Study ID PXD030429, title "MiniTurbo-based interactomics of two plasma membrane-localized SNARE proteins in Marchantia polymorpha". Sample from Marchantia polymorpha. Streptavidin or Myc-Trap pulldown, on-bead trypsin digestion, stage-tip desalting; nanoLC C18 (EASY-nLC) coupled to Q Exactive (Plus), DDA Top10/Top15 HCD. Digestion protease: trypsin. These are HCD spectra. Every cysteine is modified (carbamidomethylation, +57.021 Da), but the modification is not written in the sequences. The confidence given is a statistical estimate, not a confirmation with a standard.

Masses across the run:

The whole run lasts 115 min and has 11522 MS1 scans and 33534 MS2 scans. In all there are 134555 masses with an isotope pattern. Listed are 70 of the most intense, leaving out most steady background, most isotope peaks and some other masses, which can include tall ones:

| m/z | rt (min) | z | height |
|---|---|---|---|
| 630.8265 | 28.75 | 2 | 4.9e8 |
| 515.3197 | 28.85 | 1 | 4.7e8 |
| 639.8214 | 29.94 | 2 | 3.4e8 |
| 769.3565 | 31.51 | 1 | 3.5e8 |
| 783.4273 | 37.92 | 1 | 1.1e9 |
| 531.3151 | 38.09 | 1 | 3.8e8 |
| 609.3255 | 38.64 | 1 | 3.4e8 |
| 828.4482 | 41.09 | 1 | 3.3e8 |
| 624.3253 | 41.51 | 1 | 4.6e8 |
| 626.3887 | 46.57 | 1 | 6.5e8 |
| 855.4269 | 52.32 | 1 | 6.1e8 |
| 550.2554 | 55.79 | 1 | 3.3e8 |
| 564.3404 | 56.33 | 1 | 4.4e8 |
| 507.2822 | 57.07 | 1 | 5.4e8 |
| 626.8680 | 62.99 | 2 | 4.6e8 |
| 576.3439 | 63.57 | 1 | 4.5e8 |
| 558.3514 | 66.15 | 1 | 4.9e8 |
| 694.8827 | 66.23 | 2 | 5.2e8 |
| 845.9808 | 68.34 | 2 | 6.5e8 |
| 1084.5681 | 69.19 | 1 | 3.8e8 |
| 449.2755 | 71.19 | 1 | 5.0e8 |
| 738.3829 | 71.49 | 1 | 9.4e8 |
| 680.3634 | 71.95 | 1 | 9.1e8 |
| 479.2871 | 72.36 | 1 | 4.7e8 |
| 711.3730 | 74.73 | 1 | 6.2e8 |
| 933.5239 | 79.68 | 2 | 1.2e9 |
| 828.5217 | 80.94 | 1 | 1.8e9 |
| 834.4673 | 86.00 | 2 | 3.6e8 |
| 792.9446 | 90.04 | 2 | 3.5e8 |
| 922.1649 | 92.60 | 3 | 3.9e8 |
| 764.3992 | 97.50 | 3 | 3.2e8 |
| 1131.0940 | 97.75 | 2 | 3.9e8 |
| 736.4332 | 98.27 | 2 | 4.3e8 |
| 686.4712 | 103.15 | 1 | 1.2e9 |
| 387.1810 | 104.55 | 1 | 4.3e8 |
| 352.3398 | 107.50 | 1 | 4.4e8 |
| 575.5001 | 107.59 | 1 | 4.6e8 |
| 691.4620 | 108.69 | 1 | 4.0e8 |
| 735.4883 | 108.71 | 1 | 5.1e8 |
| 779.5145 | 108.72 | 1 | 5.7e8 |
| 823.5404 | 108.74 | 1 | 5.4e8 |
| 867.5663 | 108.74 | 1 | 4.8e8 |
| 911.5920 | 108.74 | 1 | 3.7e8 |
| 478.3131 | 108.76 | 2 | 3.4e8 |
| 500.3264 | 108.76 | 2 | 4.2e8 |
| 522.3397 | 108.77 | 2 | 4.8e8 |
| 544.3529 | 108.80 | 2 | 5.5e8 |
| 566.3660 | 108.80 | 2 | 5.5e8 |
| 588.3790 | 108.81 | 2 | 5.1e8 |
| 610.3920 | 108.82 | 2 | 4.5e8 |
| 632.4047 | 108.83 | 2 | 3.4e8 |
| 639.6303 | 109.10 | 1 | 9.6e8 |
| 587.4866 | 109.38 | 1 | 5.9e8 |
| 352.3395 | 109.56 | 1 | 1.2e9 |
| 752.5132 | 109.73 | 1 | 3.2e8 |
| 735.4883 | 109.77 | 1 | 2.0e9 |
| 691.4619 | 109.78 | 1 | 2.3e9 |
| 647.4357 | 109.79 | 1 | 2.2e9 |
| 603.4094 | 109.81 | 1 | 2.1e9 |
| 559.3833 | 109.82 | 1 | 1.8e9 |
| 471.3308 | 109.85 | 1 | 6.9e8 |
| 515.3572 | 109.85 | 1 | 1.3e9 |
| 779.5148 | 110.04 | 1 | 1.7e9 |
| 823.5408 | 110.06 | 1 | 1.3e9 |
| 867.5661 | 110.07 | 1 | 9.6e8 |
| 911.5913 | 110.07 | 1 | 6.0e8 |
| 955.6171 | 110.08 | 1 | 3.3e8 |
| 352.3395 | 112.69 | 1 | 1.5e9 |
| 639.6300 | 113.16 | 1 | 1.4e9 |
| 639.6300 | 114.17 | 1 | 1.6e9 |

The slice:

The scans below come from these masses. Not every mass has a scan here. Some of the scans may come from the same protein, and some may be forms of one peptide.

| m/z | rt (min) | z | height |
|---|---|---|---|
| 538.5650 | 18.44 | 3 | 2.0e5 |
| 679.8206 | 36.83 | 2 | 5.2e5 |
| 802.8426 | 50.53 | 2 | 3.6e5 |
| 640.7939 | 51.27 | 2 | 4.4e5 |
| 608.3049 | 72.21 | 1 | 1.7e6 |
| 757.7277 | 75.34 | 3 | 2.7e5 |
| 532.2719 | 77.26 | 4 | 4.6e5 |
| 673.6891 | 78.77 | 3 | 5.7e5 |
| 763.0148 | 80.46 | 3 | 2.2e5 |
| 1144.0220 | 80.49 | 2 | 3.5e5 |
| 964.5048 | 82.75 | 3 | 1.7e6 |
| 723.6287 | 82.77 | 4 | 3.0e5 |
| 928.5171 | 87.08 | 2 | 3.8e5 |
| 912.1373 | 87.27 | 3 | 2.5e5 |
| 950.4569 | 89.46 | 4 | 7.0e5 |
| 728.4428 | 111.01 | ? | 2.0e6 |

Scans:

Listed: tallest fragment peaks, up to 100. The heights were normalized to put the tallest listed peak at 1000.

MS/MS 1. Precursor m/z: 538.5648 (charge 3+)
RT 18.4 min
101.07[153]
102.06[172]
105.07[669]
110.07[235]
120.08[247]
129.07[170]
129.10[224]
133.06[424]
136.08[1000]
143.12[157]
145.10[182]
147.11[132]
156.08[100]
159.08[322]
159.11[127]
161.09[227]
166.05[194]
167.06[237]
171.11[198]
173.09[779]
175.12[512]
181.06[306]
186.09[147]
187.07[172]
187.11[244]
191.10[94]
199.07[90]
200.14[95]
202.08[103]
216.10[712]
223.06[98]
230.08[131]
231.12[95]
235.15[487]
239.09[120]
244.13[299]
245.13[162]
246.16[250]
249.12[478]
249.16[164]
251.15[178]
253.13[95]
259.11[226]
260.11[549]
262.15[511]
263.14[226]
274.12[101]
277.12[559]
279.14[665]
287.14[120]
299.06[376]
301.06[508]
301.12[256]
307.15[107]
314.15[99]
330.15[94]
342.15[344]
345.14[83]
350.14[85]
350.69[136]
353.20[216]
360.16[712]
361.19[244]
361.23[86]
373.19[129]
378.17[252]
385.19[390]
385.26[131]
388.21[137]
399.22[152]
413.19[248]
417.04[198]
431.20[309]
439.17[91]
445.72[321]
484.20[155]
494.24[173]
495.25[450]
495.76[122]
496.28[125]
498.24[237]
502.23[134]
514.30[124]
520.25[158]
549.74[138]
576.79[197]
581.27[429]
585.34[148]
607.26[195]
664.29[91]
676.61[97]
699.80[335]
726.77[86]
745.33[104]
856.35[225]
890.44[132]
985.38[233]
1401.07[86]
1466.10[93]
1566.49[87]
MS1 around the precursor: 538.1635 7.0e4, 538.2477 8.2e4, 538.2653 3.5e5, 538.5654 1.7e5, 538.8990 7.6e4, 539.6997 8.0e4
Call: SQANDLEENDHGER 0.90
From: [histone H3]-lysine(4) N-trimethyltransferase (Mp_1g17790, A0AAF6ARB5)
Peak identities: 175.12 is y1, 361.19 is y3, 498.24 is y4, 856.35 is y7, 985.38 is y8, 549.74 is y9^2, 607.26 is y10^2, 664.29 is y11^2, 699.80 is y12^2, 216.10 is b2, 287.14 is b3, 484.20 is y8-18^2, 199.07 is b2-17, 101.07 is Q immonium, 102.06 is E immonium, 110.07 is H immonium

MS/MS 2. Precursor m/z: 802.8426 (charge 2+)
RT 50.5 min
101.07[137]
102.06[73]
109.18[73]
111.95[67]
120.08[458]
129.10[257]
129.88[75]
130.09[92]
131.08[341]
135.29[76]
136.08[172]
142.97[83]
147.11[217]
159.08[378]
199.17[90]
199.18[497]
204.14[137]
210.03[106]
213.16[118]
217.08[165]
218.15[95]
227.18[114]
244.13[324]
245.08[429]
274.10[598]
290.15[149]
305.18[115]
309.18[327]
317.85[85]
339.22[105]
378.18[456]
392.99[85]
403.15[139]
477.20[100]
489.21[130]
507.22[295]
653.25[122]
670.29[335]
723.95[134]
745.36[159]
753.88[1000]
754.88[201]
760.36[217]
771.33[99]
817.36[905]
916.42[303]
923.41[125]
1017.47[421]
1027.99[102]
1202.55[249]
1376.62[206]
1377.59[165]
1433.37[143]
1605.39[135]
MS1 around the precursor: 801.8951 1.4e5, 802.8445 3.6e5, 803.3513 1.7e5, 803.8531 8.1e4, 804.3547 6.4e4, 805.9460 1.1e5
Call: SADEGQTVFYECAK 0.90
From: Protein HIRA (AXG93_285s1180, A0A176VSY3)
Peak identities: 147.11 is y1, 218.15 is y2, 378.18 is y3, 507.22 is y4, 670.29 is y5, 817.36 is y6, 916.42 is y7, 1017.47 is y8, 1202.55 is y10, 159.08 is b2, 274.10 is b3, 403.15 is b4, 129.10 is y1-18, 130.09 is y1-17, 489.21 is y4-18, 653.25 is y5-17, 131.08 is a2, 217.08 is int(DE-28), 245.08 is int(DE), 101.07 is Q immonium, 102.06 is E immonium, 120.08 is F immonium, 136.08 is Y immonium

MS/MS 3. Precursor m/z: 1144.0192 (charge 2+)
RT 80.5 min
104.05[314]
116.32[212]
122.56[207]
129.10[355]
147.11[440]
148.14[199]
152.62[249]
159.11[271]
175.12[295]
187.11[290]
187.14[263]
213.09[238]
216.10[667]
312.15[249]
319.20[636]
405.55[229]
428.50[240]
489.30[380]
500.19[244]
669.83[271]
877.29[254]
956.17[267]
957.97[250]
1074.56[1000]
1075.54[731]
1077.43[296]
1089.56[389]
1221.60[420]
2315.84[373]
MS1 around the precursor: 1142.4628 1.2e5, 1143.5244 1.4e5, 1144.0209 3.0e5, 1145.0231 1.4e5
Call: QSMSTEEASNFPEEMVAVTAK selected as M+1 0.90
From: [histone H3]-lysine(4) N-trimethyltransferase (Mp_1g17790, A0AAF6ARB5)
Peak identities: 147.11 is y1, 319.20 is y3, 489.30 is y5, 1074.56 is y10, 216.10 is b2, 129.10 is y1-18, 104.05 is M immonium

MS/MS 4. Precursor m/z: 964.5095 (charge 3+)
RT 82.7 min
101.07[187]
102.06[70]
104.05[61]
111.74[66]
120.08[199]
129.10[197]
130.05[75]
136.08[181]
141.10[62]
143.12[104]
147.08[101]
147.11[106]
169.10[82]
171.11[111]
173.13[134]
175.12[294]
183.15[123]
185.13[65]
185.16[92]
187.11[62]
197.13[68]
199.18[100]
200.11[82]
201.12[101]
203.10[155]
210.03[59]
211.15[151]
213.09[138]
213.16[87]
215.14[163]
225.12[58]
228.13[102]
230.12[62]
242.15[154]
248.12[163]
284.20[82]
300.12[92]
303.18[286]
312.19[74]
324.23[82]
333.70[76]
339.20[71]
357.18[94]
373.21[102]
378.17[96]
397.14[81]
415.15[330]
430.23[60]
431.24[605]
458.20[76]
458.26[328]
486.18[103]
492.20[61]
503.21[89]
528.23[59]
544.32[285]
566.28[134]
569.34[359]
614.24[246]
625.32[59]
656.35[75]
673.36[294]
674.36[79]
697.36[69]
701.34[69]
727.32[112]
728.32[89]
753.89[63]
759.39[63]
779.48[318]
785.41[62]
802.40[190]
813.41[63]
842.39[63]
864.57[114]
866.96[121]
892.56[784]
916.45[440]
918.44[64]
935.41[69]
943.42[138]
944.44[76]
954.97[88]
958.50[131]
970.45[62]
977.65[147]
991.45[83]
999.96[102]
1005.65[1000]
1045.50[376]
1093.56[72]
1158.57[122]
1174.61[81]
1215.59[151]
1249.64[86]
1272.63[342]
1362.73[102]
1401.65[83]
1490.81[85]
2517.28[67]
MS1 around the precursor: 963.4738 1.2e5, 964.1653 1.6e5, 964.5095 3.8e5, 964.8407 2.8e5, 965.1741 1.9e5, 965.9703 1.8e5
Call: RLGIEPLILPDSDAQGGLENEEIQQR selected as M+1 0.90
From: Protein HIRA (AXG93_285s1180, A0A176VSY3)
Peak identities: 175.12 is y1, 303.18 is y2, 431.24 is y3, 544.32 is y4, 673.36 is y5, 802.40 is y6, 916.45 is y7, 1045.50 is y8, 1158.57 is y9, 1215.59 is y10, 1272.63 is y11, 943.42 is y17^2, 569.34 is b5, 333.70 is b6^2, 779.48 is b7, 892.56 is b8, 1005.65 is b9, 1490.81 is b14, 991.45 is y18-17^2, 864.57 is a8, 977.65 is a9, 958.50 is p-17^3, 143.12 is int(LG-28), 171.11 is int(LG), 183.15 is int(PL-28), 200.11 is int(AQ), 211.15 is int(PL), 213.09 is int(PD), 228.13 is int(GGL), 242.15 is int(IQ), 284.20 is int(LGI), 300.12 is int(PDS), 324.23 is int(PLI), 357.18 is int(LEN), 415.15 is int(PDSD), 486.18 is int(PDSDA), 614.24 is int(PDSDAQ), 101.07 is Q immonium, 102.06 is E immonium

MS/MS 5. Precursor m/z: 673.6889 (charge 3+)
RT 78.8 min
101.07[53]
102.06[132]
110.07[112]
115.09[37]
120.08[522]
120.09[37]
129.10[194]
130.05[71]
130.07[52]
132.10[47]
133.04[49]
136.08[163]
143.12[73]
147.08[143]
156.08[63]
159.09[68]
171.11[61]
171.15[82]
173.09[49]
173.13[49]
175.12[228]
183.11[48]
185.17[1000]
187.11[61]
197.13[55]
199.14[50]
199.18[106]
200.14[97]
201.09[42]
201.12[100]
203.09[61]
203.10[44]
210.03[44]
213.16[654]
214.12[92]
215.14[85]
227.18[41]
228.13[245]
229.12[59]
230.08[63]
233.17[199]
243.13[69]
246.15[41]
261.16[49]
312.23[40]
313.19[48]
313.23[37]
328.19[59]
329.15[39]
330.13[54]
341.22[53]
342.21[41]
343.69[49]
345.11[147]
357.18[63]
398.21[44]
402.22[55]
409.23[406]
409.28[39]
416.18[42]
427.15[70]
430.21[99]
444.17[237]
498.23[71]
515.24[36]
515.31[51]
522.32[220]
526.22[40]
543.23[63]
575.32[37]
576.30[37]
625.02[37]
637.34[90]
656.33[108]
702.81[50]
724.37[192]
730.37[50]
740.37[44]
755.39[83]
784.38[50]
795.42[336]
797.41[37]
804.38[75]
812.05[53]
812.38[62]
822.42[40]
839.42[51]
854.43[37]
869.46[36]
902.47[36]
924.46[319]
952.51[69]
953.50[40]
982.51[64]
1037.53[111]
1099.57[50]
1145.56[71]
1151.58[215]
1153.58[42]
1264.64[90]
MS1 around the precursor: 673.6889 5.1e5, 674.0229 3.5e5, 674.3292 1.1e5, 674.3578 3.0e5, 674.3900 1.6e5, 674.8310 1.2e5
Call: IVVNDDVINLEASDLPHR 0.99
From: [histone H3]-lysine(4) N-trimethyltransferase (Mp_1g17790, A0AAF6ARB5)
Peak identities: 175.12 is y1, 409.23 is y3, 522.32 is y4, 637.34 is y5, 724.37 is y6, 795.42 is y7, 398.21 is y7^2, 924.46 is y8, 1037.53 is y9, 1151.58 is y10, 576.30 is y10^2, 797.41 is y14^2, 854.43 is y15^2, 953.50 is y17^2, 213.16 is b2, 312.23 is b3, 656.33 is b6, 755.39 is b7, 982.51 is b9, 185.17 is a2, 171.15 is int(VV-28), 173.09 is int(EA-28), 199.14 is int(VV), 200.14 is int(IN-28), 201.09 is int(EA), 201.12 is int(DL-28), 214.12 is int(VN), 215.14 is int(LE-28), 228.13 is int(IN), 229.12 is int(DL), 230.08 is int(ND), 243.13 is int(LE), 313.19 is int(VVN), 328.19 is int(DVI), 329.15 is int(VND), 330.13 is int(DDV), 341.22 is int(INL), 345.11 is int(NDD), 357.18 is int(NLE), 444.17 is int(VNDD), 102.06 is E immonium, 110.07 is H immonium

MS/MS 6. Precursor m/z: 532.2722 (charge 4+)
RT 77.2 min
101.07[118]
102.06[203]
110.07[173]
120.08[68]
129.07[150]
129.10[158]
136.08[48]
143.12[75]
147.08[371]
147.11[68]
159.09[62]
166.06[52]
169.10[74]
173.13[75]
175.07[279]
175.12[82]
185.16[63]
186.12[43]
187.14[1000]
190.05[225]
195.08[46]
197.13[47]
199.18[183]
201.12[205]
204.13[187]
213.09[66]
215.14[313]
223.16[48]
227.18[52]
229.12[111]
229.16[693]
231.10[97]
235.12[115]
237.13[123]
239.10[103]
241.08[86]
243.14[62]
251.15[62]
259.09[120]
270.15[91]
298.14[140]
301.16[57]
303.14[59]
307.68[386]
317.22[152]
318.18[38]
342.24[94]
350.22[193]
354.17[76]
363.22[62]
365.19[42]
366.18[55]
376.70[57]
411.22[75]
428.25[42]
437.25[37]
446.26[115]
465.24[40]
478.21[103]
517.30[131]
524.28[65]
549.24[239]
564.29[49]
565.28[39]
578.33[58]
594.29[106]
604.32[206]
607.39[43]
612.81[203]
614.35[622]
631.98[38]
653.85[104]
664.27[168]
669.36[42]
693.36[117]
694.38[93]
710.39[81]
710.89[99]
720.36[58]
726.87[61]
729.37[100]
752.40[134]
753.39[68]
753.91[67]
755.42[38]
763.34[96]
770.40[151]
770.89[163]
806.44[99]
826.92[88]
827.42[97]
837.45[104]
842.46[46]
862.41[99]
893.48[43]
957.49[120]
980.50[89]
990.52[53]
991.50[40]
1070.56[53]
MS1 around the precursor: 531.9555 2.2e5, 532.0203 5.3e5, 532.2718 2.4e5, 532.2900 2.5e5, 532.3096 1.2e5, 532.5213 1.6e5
Call: TLEELSDLPHKVVDAGMDR selected as M+1 0.99
From: [histone H3]-lysine(4) N-trimethyltransferase (Mp_1g17790, A0AAF6ARB5)
Peak identities: 175.12 is y1, 478.21 is y4, 549.24 is y5, 664.27 is y6, 763.34 is y7, 862.41 is y8, 990.52 is y9, 564.29 is y10^2, 612.81 is y11^2, 669.36 is y12^2, 726.87 is y13^2, 770.40 is y14^2, 826.92 is y15^2, 215.14 is b2, 231.10 is y4-17^2, 197.13 is b2-18, 980.50 is b9-18, 187.14 is a2, 363.22 is int(PHK), 102.06 is E immonium, 110.07 is H immonium, 827.42 is y15^2+i

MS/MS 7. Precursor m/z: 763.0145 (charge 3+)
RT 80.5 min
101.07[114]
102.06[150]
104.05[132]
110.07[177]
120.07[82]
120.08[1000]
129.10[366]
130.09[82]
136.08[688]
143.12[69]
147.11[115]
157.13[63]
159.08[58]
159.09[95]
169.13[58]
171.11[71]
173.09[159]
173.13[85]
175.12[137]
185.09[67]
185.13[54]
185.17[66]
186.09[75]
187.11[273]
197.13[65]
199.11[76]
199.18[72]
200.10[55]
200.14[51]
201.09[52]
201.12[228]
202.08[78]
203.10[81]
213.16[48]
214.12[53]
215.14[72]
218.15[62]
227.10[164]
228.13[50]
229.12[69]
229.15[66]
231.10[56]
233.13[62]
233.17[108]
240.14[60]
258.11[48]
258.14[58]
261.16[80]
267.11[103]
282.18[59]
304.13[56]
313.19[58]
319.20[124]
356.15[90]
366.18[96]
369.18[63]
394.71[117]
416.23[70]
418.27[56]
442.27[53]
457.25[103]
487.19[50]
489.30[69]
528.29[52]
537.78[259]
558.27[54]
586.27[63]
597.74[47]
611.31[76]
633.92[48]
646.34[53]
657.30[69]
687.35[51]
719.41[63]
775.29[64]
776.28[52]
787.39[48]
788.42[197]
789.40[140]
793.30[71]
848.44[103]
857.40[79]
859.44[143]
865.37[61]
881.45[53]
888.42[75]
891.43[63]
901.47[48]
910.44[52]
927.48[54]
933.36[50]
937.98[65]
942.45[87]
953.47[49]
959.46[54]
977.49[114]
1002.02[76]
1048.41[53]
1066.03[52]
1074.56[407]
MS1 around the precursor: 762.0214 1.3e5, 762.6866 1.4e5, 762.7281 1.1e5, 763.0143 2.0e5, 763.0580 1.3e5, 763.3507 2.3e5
Call: QSMSTEEASNFPEEMVAVTAK selected as M+1 0.98
From: [histone H3]-lysine(4) N-trimethyltransferase (Mp_1g17790, A0AAF6ARB5)
Peak identities: 147.11 is y1, 218.15 is y2, 319.20 is y3, 418.27 is y4, 489.30 is y5, 719.41 is y7, 848.44 is y8, 977.49 is y9, 1074.56 is y10, 537.78 is y10^2, 611.31 is y11^2, 793.30 is b7, 129.10 is y1-18, 130.09 is y1-17, 200.14 is y2-18, 201.12 is y2-17, 416.23 is y8-17^2, 775.29 is b7-18, 776.28 is b7-17, 933.36 is b9-18, 1048.41 is b10-17, 101.07 is a1, 356.15 is int(PEE), 487.19 is int(PEEM), 657.30 is int(PEEMVA), 102.06 is E immonium, 104.05 is M immonium, 120.08 is F immonium

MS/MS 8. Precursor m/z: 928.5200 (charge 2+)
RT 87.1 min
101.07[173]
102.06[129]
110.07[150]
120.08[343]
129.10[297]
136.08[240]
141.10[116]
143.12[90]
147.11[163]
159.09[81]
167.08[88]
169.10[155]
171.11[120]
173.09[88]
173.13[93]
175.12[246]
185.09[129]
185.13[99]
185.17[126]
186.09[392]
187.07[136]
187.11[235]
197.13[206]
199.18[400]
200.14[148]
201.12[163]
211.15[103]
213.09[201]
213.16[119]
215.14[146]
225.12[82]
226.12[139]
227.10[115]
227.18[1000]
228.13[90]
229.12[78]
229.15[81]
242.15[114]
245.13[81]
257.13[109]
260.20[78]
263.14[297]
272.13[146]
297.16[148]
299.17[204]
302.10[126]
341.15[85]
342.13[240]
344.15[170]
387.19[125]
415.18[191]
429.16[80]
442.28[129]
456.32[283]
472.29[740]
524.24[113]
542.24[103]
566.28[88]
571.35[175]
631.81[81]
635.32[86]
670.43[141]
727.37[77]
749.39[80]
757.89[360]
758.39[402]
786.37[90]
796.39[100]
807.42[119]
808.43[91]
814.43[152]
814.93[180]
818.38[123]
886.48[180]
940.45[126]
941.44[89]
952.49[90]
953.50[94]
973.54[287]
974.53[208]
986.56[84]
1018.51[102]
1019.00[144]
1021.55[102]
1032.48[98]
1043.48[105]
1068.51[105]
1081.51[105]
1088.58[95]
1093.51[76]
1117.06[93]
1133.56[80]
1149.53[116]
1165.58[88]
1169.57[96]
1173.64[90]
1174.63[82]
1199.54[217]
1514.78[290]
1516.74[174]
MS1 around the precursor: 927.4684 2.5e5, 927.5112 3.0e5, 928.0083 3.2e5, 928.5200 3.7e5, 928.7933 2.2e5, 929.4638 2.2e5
Call: LLIPDESLSSEVVPSLR selected as M+2 0.99
From: [histone H3]-lysine(4) N-trimethyltransferase (Mp_1g17790, A0AAF6ARB5)
Peak identities: 175.12 is y1, 472.29 is y4, 571.35 is y5, 670.43 is y6, 973.54 is y9, 1173.64 is y11, 1514.78 is y14, 757.89 is y14^2, 814.43 is y15^2, 227.18 is b2, 749.39 is y14-17^2, 199.18 is a2, 342.13 is int(PDE), 429.16 is int(PDES), 542.24 is int(PDESL), 102.06 is E immonium, 758.39 is y14^2+i, 814.93 is y15^2+i

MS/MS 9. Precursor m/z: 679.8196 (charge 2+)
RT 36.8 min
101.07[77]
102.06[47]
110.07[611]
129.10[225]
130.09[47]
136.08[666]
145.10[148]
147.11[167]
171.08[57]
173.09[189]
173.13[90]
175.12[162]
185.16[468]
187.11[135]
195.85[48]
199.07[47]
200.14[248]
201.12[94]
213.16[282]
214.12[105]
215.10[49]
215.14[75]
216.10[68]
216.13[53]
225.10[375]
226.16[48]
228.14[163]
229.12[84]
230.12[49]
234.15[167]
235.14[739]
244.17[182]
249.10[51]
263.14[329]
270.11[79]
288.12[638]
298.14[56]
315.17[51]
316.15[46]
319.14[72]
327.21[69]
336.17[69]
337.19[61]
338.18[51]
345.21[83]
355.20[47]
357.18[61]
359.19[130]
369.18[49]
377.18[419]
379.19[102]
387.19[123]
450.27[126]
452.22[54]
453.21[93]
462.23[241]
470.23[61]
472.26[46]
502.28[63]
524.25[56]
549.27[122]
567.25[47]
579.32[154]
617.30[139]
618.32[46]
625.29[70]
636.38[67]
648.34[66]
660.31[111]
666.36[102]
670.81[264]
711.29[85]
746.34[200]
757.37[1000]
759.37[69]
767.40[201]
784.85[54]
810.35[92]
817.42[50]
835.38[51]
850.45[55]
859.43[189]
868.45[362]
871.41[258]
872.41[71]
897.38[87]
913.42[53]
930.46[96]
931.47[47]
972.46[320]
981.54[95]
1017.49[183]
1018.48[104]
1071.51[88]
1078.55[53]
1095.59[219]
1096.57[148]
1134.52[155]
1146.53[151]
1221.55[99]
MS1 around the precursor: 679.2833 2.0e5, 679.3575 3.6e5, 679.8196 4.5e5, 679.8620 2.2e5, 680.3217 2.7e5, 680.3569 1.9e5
Call: TADVTNPPCVER 0.99
From: [histone H3]-lysine(4) N-trimethyltransferase (Mp_1g17790, A0AAF6ARB5)
Peak identities: 175.12 is y1, 660.31 is y5, 757.37 is y6, 379.19 is y6^2, 871.41 is y7, 972.46 is y8, 173.09 is b2, 288.12 is b3, 387.19 is b4, 270.11 is b3-18, 369.18 is b4-18, 470.23 is b5-18, 145.10 is a2, 359.19 is a4, 670.81 is p-18^2, 298.14 is int(DVT-18), 315.17 is int(VTN), 316.15 is int(DVT), 102.06 is E immonium

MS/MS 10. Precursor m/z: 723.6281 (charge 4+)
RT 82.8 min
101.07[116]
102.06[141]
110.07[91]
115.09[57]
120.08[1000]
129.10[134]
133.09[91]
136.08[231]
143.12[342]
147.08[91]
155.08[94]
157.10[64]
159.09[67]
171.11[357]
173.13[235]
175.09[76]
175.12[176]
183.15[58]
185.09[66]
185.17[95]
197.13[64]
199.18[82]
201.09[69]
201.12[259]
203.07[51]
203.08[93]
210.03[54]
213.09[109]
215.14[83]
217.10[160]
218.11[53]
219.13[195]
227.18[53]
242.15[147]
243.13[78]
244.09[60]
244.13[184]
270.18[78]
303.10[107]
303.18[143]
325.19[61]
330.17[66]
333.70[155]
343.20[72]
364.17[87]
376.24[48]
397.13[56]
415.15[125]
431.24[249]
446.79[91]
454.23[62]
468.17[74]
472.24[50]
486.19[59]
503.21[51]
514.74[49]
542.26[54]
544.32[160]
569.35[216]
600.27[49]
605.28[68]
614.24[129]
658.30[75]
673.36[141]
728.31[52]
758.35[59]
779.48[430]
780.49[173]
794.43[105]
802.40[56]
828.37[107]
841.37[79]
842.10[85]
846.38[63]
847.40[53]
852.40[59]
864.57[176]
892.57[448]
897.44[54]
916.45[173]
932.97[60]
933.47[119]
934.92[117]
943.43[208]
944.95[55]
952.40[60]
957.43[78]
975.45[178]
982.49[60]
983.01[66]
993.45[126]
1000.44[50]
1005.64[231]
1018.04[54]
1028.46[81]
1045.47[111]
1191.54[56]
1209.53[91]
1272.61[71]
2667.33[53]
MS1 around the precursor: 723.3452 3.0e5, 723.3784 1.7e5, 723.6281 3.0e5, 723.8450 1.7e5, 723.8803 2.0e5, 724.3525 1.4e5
Call: RLGIEPLILPDSDAQGGLENEEIQQR selected as M+1 0.99
From: Protein HIRA (AXG93_285s1180, A0A176VSY3)
Peak identities: 175.12 is y1, 303.18 is y2, 431.24 is y3, 544.32 is y4, 673.36 is y5, 802.40 is y6, 916.45 is y7, 1272.61 is y11, 943.43 is y17^2, 569.35 is b5, 333.70 is b6^2, 779.48 is b7, 892.57 is b8, 446.79 is b8^2, 1005.64 is b9, 1028.46 is y8-17, 514.74 is y8-17^2, 828.37 is y15-18^2, 934.92 is y17-17^2, 325.19 is b6-17^2, 415.15 is int(PDSD), 486.19 is int(PDSDA), 614.24 is int(PDSDAQ), 101.07 is Q immonium, 102.06 is E immonium

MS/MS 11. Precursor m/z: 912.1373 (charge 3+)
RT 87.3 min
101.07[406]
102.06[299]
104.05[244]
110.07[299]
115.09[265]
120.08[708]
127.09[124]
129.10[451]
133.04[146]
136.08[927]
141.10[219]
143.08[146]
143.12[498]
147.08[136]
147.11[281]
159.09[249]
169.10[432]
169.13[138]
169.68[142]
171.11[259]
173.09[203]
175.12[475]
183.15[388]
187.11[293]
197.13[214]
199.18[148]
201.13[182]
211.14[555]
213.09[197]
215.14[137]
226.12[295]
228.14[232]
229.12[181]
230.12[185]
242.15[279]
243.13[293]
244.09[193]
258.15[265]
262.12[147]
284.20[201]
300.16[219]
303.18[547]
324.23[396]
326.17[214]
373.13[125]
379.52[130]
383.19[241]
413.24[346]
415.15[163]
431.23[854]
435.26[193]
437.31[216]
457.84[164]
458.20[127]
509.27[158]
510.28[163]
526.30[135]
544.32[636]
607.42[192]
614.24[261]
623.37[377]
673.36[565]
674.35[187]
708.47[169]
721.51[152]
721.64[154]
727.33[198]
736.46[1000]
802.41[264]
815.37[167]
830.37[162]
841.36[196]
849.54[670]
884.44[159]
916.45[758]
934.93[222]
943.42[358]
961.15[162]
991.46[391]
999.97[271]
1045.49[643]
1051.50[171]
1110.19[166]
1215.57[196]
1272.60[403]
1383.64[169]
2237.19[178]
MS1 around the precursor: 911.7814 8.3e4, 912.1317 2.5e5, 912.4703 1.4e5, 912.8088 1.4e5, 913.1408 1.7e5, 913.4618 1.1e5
Call: LGIEPLILPDSDAQGGLENEEIQQR 0.99
From: Protein HIRA (AXG93_285s1180, A0A176VSY3)
Peak identities: 175.12 is y1, 303.18 is y2, 431.23 is y3, 544.32 is y4, 673.36 is y5, 802.41 is y6, 916.45 is y7, 1045.49 is y8, 1272.60 is y11, 943.42 is y17^2, 999.97 is y18^2, 171.11 is b2, 284.20 is b3, 413.24 is b4, 623.37 is b6, 736.46 is b7, 849.54 is b8, 1383.64 is y12-17, 934.93 is y17-17^2, 991.46 is y18-17^2, 143.12 is a2, 228.14 is int(GGL), 300.16 is int(GIE), 324.23 is int(PLI), 326.17 is int(LPD), 415.15 is int(PDSD), 437.31 is int(PLIL), 614.24 is int(PDSDAQ), 101.07 is Q immonium, 102.06 is E immonium

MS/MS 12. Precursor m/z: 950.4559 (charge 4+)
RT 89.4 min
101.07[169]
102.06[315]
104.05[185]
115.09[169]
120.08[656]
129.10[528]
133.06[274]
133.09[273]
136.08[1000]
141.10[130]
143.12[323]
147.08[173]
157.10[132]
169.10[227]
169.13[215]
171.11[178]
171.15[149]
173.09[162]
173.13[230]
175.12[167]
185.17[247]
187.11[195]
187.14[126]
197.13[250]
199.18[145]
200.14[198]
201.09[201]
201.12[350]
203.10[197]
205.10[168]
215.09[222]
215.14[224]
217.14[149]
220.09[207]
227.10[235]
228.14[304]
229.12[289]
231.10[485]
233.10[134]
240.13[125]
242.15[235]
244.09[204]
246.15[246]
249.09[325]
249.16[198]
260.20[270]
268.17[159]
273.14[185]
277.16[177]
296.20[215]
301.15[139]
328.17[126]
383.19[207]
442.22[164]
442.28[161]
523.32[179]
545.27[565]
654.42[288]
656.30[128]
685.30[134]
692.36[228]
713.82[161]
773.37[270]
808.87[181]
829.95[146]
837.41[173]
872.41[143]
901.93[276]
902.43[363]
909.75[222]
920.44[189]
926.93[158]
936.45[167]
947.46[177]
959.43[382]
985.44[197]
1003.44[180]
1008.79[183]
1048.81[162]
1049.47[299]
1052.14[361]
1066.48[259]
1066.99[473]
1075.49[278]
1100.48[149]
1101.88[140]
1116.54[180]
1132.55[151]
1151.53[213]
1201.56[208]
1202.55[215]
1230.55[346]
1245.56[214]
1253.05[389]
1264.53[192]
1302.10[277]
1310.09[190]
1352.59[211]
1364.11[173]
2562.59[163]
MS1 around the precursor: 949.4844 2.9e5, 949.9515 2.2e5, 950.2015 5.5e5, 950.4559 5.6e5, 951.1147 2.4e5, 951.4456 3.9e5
Call: LTVLNLPCALN[Deamidated]EGGDVDVDEPEREEIFVEPESGR 0.35; other 0.65
From: [histone H3]-lysine(4) N-trimethyltransferase (Mp_1g17790, A0AAF6ARB5), if the peptide is right
Peak identities: 175.12 is y1, 545.27 is y5, 273.14 is y5^2, 773.37 is y7, 920.44 is y8, 837.41 is y14^2, 901.93 is y15^2, 959.43 is y16^2, 1066.48 is y18^2, 1230.55 is y22^2, 1352.59 is y24^2, 215.14 is b2, 654.42 is b6, 656.30 is y6-18, 902.43 is y8-18, 197.13 is b2-18, 296.20 is b3-18, 523.32 is b5-18, 1310.09 is b24-18^2, 187.14 is a2, 244.09 is int(EGG), 102.06 is E immonium, 120.08 is F immonium

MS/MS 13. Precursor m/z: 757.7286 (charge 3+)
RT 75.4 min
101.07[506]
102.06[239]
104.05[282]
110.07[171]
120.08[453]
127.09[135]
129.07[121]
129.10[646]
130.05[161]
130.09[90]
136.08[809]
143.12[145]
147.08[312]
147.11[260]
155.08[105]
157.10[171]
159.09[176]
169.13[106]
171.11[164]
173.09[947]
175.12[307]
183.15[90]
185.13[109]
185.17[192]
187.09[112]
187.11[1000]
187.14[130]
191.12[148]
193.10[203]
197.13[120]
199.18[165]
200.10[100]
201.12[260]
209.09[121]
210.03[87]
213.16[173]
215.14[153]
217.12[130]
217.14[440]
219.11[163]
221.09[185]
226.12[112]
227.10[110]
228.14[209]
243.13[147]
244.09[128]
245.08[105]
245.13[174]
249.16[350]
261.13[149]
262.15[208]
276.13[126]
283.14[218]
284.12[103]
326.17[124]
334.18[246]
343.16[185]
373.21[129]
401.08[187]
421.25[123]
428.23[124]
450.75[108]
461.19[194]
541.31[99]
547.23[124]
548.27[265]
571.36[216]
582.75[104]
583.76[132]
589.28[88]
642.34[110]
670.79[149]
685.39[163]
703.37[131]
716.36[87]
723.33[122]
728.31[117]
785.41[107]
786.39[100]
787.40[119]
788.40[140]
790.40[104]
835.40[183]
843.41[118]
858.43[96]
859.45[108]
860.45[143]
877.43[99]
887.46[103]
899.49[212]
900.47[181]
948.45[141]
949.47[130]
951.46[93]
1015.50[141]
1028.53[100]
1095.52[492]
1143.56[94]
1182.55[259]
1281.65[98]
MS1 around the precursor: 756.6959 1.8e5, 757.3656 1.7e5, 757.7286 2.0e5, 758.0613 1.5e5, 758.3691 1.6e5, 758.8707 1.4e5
Call: AKDDLVGSLEVQQDSNPLVSR selected as M+1 0.90
From: [histone H3]-lysine(4) N-trimethyltransferase (Mp_1g17790, A0AAF6ARB5)
Peak identities: 175.12 is y1, 262.15 is y2, 571.36 is y5, 685.39 is y6, 887.46 is y8, 1015.50 is y9, 1143.56 is y10, 642.34 is b6, 786.39 is b8, 899.49 is b9, 1028.53 is b10, 101.07 is Q immonium, 102.06 is E immonium

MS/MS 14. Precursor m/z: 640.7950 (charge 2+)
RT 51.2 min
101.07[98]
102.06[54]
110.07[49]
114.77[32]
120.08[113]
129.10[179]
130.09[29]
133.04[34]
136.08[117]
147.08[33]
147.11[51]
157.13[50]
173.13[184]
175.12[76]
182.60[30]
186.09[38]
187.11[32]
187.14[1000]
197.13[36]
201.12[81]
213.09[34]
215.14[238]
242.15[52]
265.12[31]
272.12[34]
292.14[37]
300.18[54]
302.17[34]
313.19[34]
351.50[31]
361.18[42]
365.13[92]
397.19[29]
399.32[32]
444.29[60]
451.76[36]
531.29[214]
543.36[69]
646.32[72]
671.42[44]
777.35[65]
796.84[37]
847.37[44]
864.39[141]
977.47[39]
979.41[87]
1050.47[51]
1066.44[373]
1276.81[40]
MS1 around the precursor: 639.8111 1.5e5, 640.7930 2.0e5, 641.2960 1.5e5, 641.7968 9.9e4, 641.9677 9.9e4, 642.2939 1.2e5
Call: TLSDSMDGLGER 0.99
From: [histone H3]-lysine(4) N-trimethyltransferase (Mp_1g17790, A0AAF6ARB5)
Peak identities: 175.12 is y1, 361.18 is y3, 531.29 is y5, 646.32 is y6, 777.35 is y7, 864.39 is y8, 979.41 is y9, 1066.44 is y10, 215.14 is b2, 302.17 is b3, 847.37 is y8-17, 197.13 is b2-18, 187.14 is a2, 173.13 is int(LS-28), 201.12 is int(LS), 102.06 is E immonium

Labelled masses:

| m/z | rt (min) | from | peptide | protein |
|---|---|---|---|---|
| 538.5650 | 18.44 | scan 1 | SQANDLEENDHGER | [histone H3]-lysine(4) N-trimethyltransferase (A0AAF6ARB5) |
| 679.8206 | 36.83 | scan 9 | TADVTNPPCVER | [histone H3]-lysine(4) N-trimethyltransferase (A0AAF6ARB5) |
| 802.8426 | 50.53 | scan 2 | SADEGQTVFYECAK | Protein HIRA (A0A176VSY3) |
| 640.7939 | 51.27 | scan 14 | TLSDSMDGLGER | [histone H3]-lysine(4) N-trimethyltransferase (A0AAF6ARB5) |
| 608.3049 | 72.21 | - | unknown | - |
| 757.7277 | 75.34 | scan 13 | AKDDLVGSLEVQQDSNPLVSR selected as M+1 | [histone H3]-lysine(4) N-trimethyltransferase (A0AAF6ARB5) |
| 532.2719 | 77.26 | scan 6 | TLEELSDLPHKVVDAGMDR selected as M+1 | [histone H3]-lysine(4) N-trimethyltransferase (A0AAF6ARB5) |
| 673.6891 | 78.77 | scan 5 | IVVNDDVINLEASDLPHR | [histone H3]-lysine(4) N-trimethyltransferase (A0AAF6ARB5) |
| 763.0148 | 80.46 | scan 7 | QSMSTEEASNFPEEMVAVTAK selected as M+1 | [histone H3]-lysine(4) N-trimethyltransferase (A0AAF6ARB5) |
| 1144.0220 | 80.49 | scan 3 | QSMSTEEASNFPEEMVAVTAK selected as M+1 | [histone H3]-lysine(4) N-trimethyltransferase (A0AAF6ARB5) |
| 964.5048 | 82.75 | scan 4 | RLGIEPLILPDSDAQGGLENEEIQQR selected as M+1 | Protein HIRA (A0A176VSY3) |
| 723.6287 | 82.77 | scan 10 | RLGIEPLILPDSDAQGGLENEEIQQR selected as M+1 | Protein HIRA (A0A176VSY3) |
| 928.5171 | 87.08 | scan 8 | LLIPDESLSSEVVPSLR selected as M+2 | [histone H3]-lysine(4) N-trimethyltransferase (A0AAF6ARB5) |
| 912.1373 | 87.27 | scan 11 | LGIEPLILPDSDAQGGLENEEIQQR | Protein HIRA (A0A176VSY3) |
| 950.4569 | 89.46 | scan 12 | LTVLNLPCALN[Deamidated]EGGDVDVDEPEREEIFVEPESGR (only a guess) | [histone H3]-lysine(4) N-trimethyltransferase (A0AAF6ARB5), if the peptide is right |
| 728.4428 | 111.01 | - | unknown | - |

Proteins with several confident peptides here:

- Scans 1, 3, 5, 6, 7, 8, 9, 13 and 14: 8 peptides of [histone H3]-lysine(4) N-trimethyltransferase (Mp_1g17790, A0AAF6ARB5). These scans cover residues 232-245, 406-423, 519-535, 1315-1326, 1497-1517, 1553-1571, 1955-1966 and 2237-2257 of its 2511 residues. Scan 12 may belong here too.
- Scans 2, 4, 10 and 11: 3 peptides of Protein HIRA (AXG93_285s1180, A0A176VSY3). These scans cover residues 87-112 and 136-149 of its 1084 residues.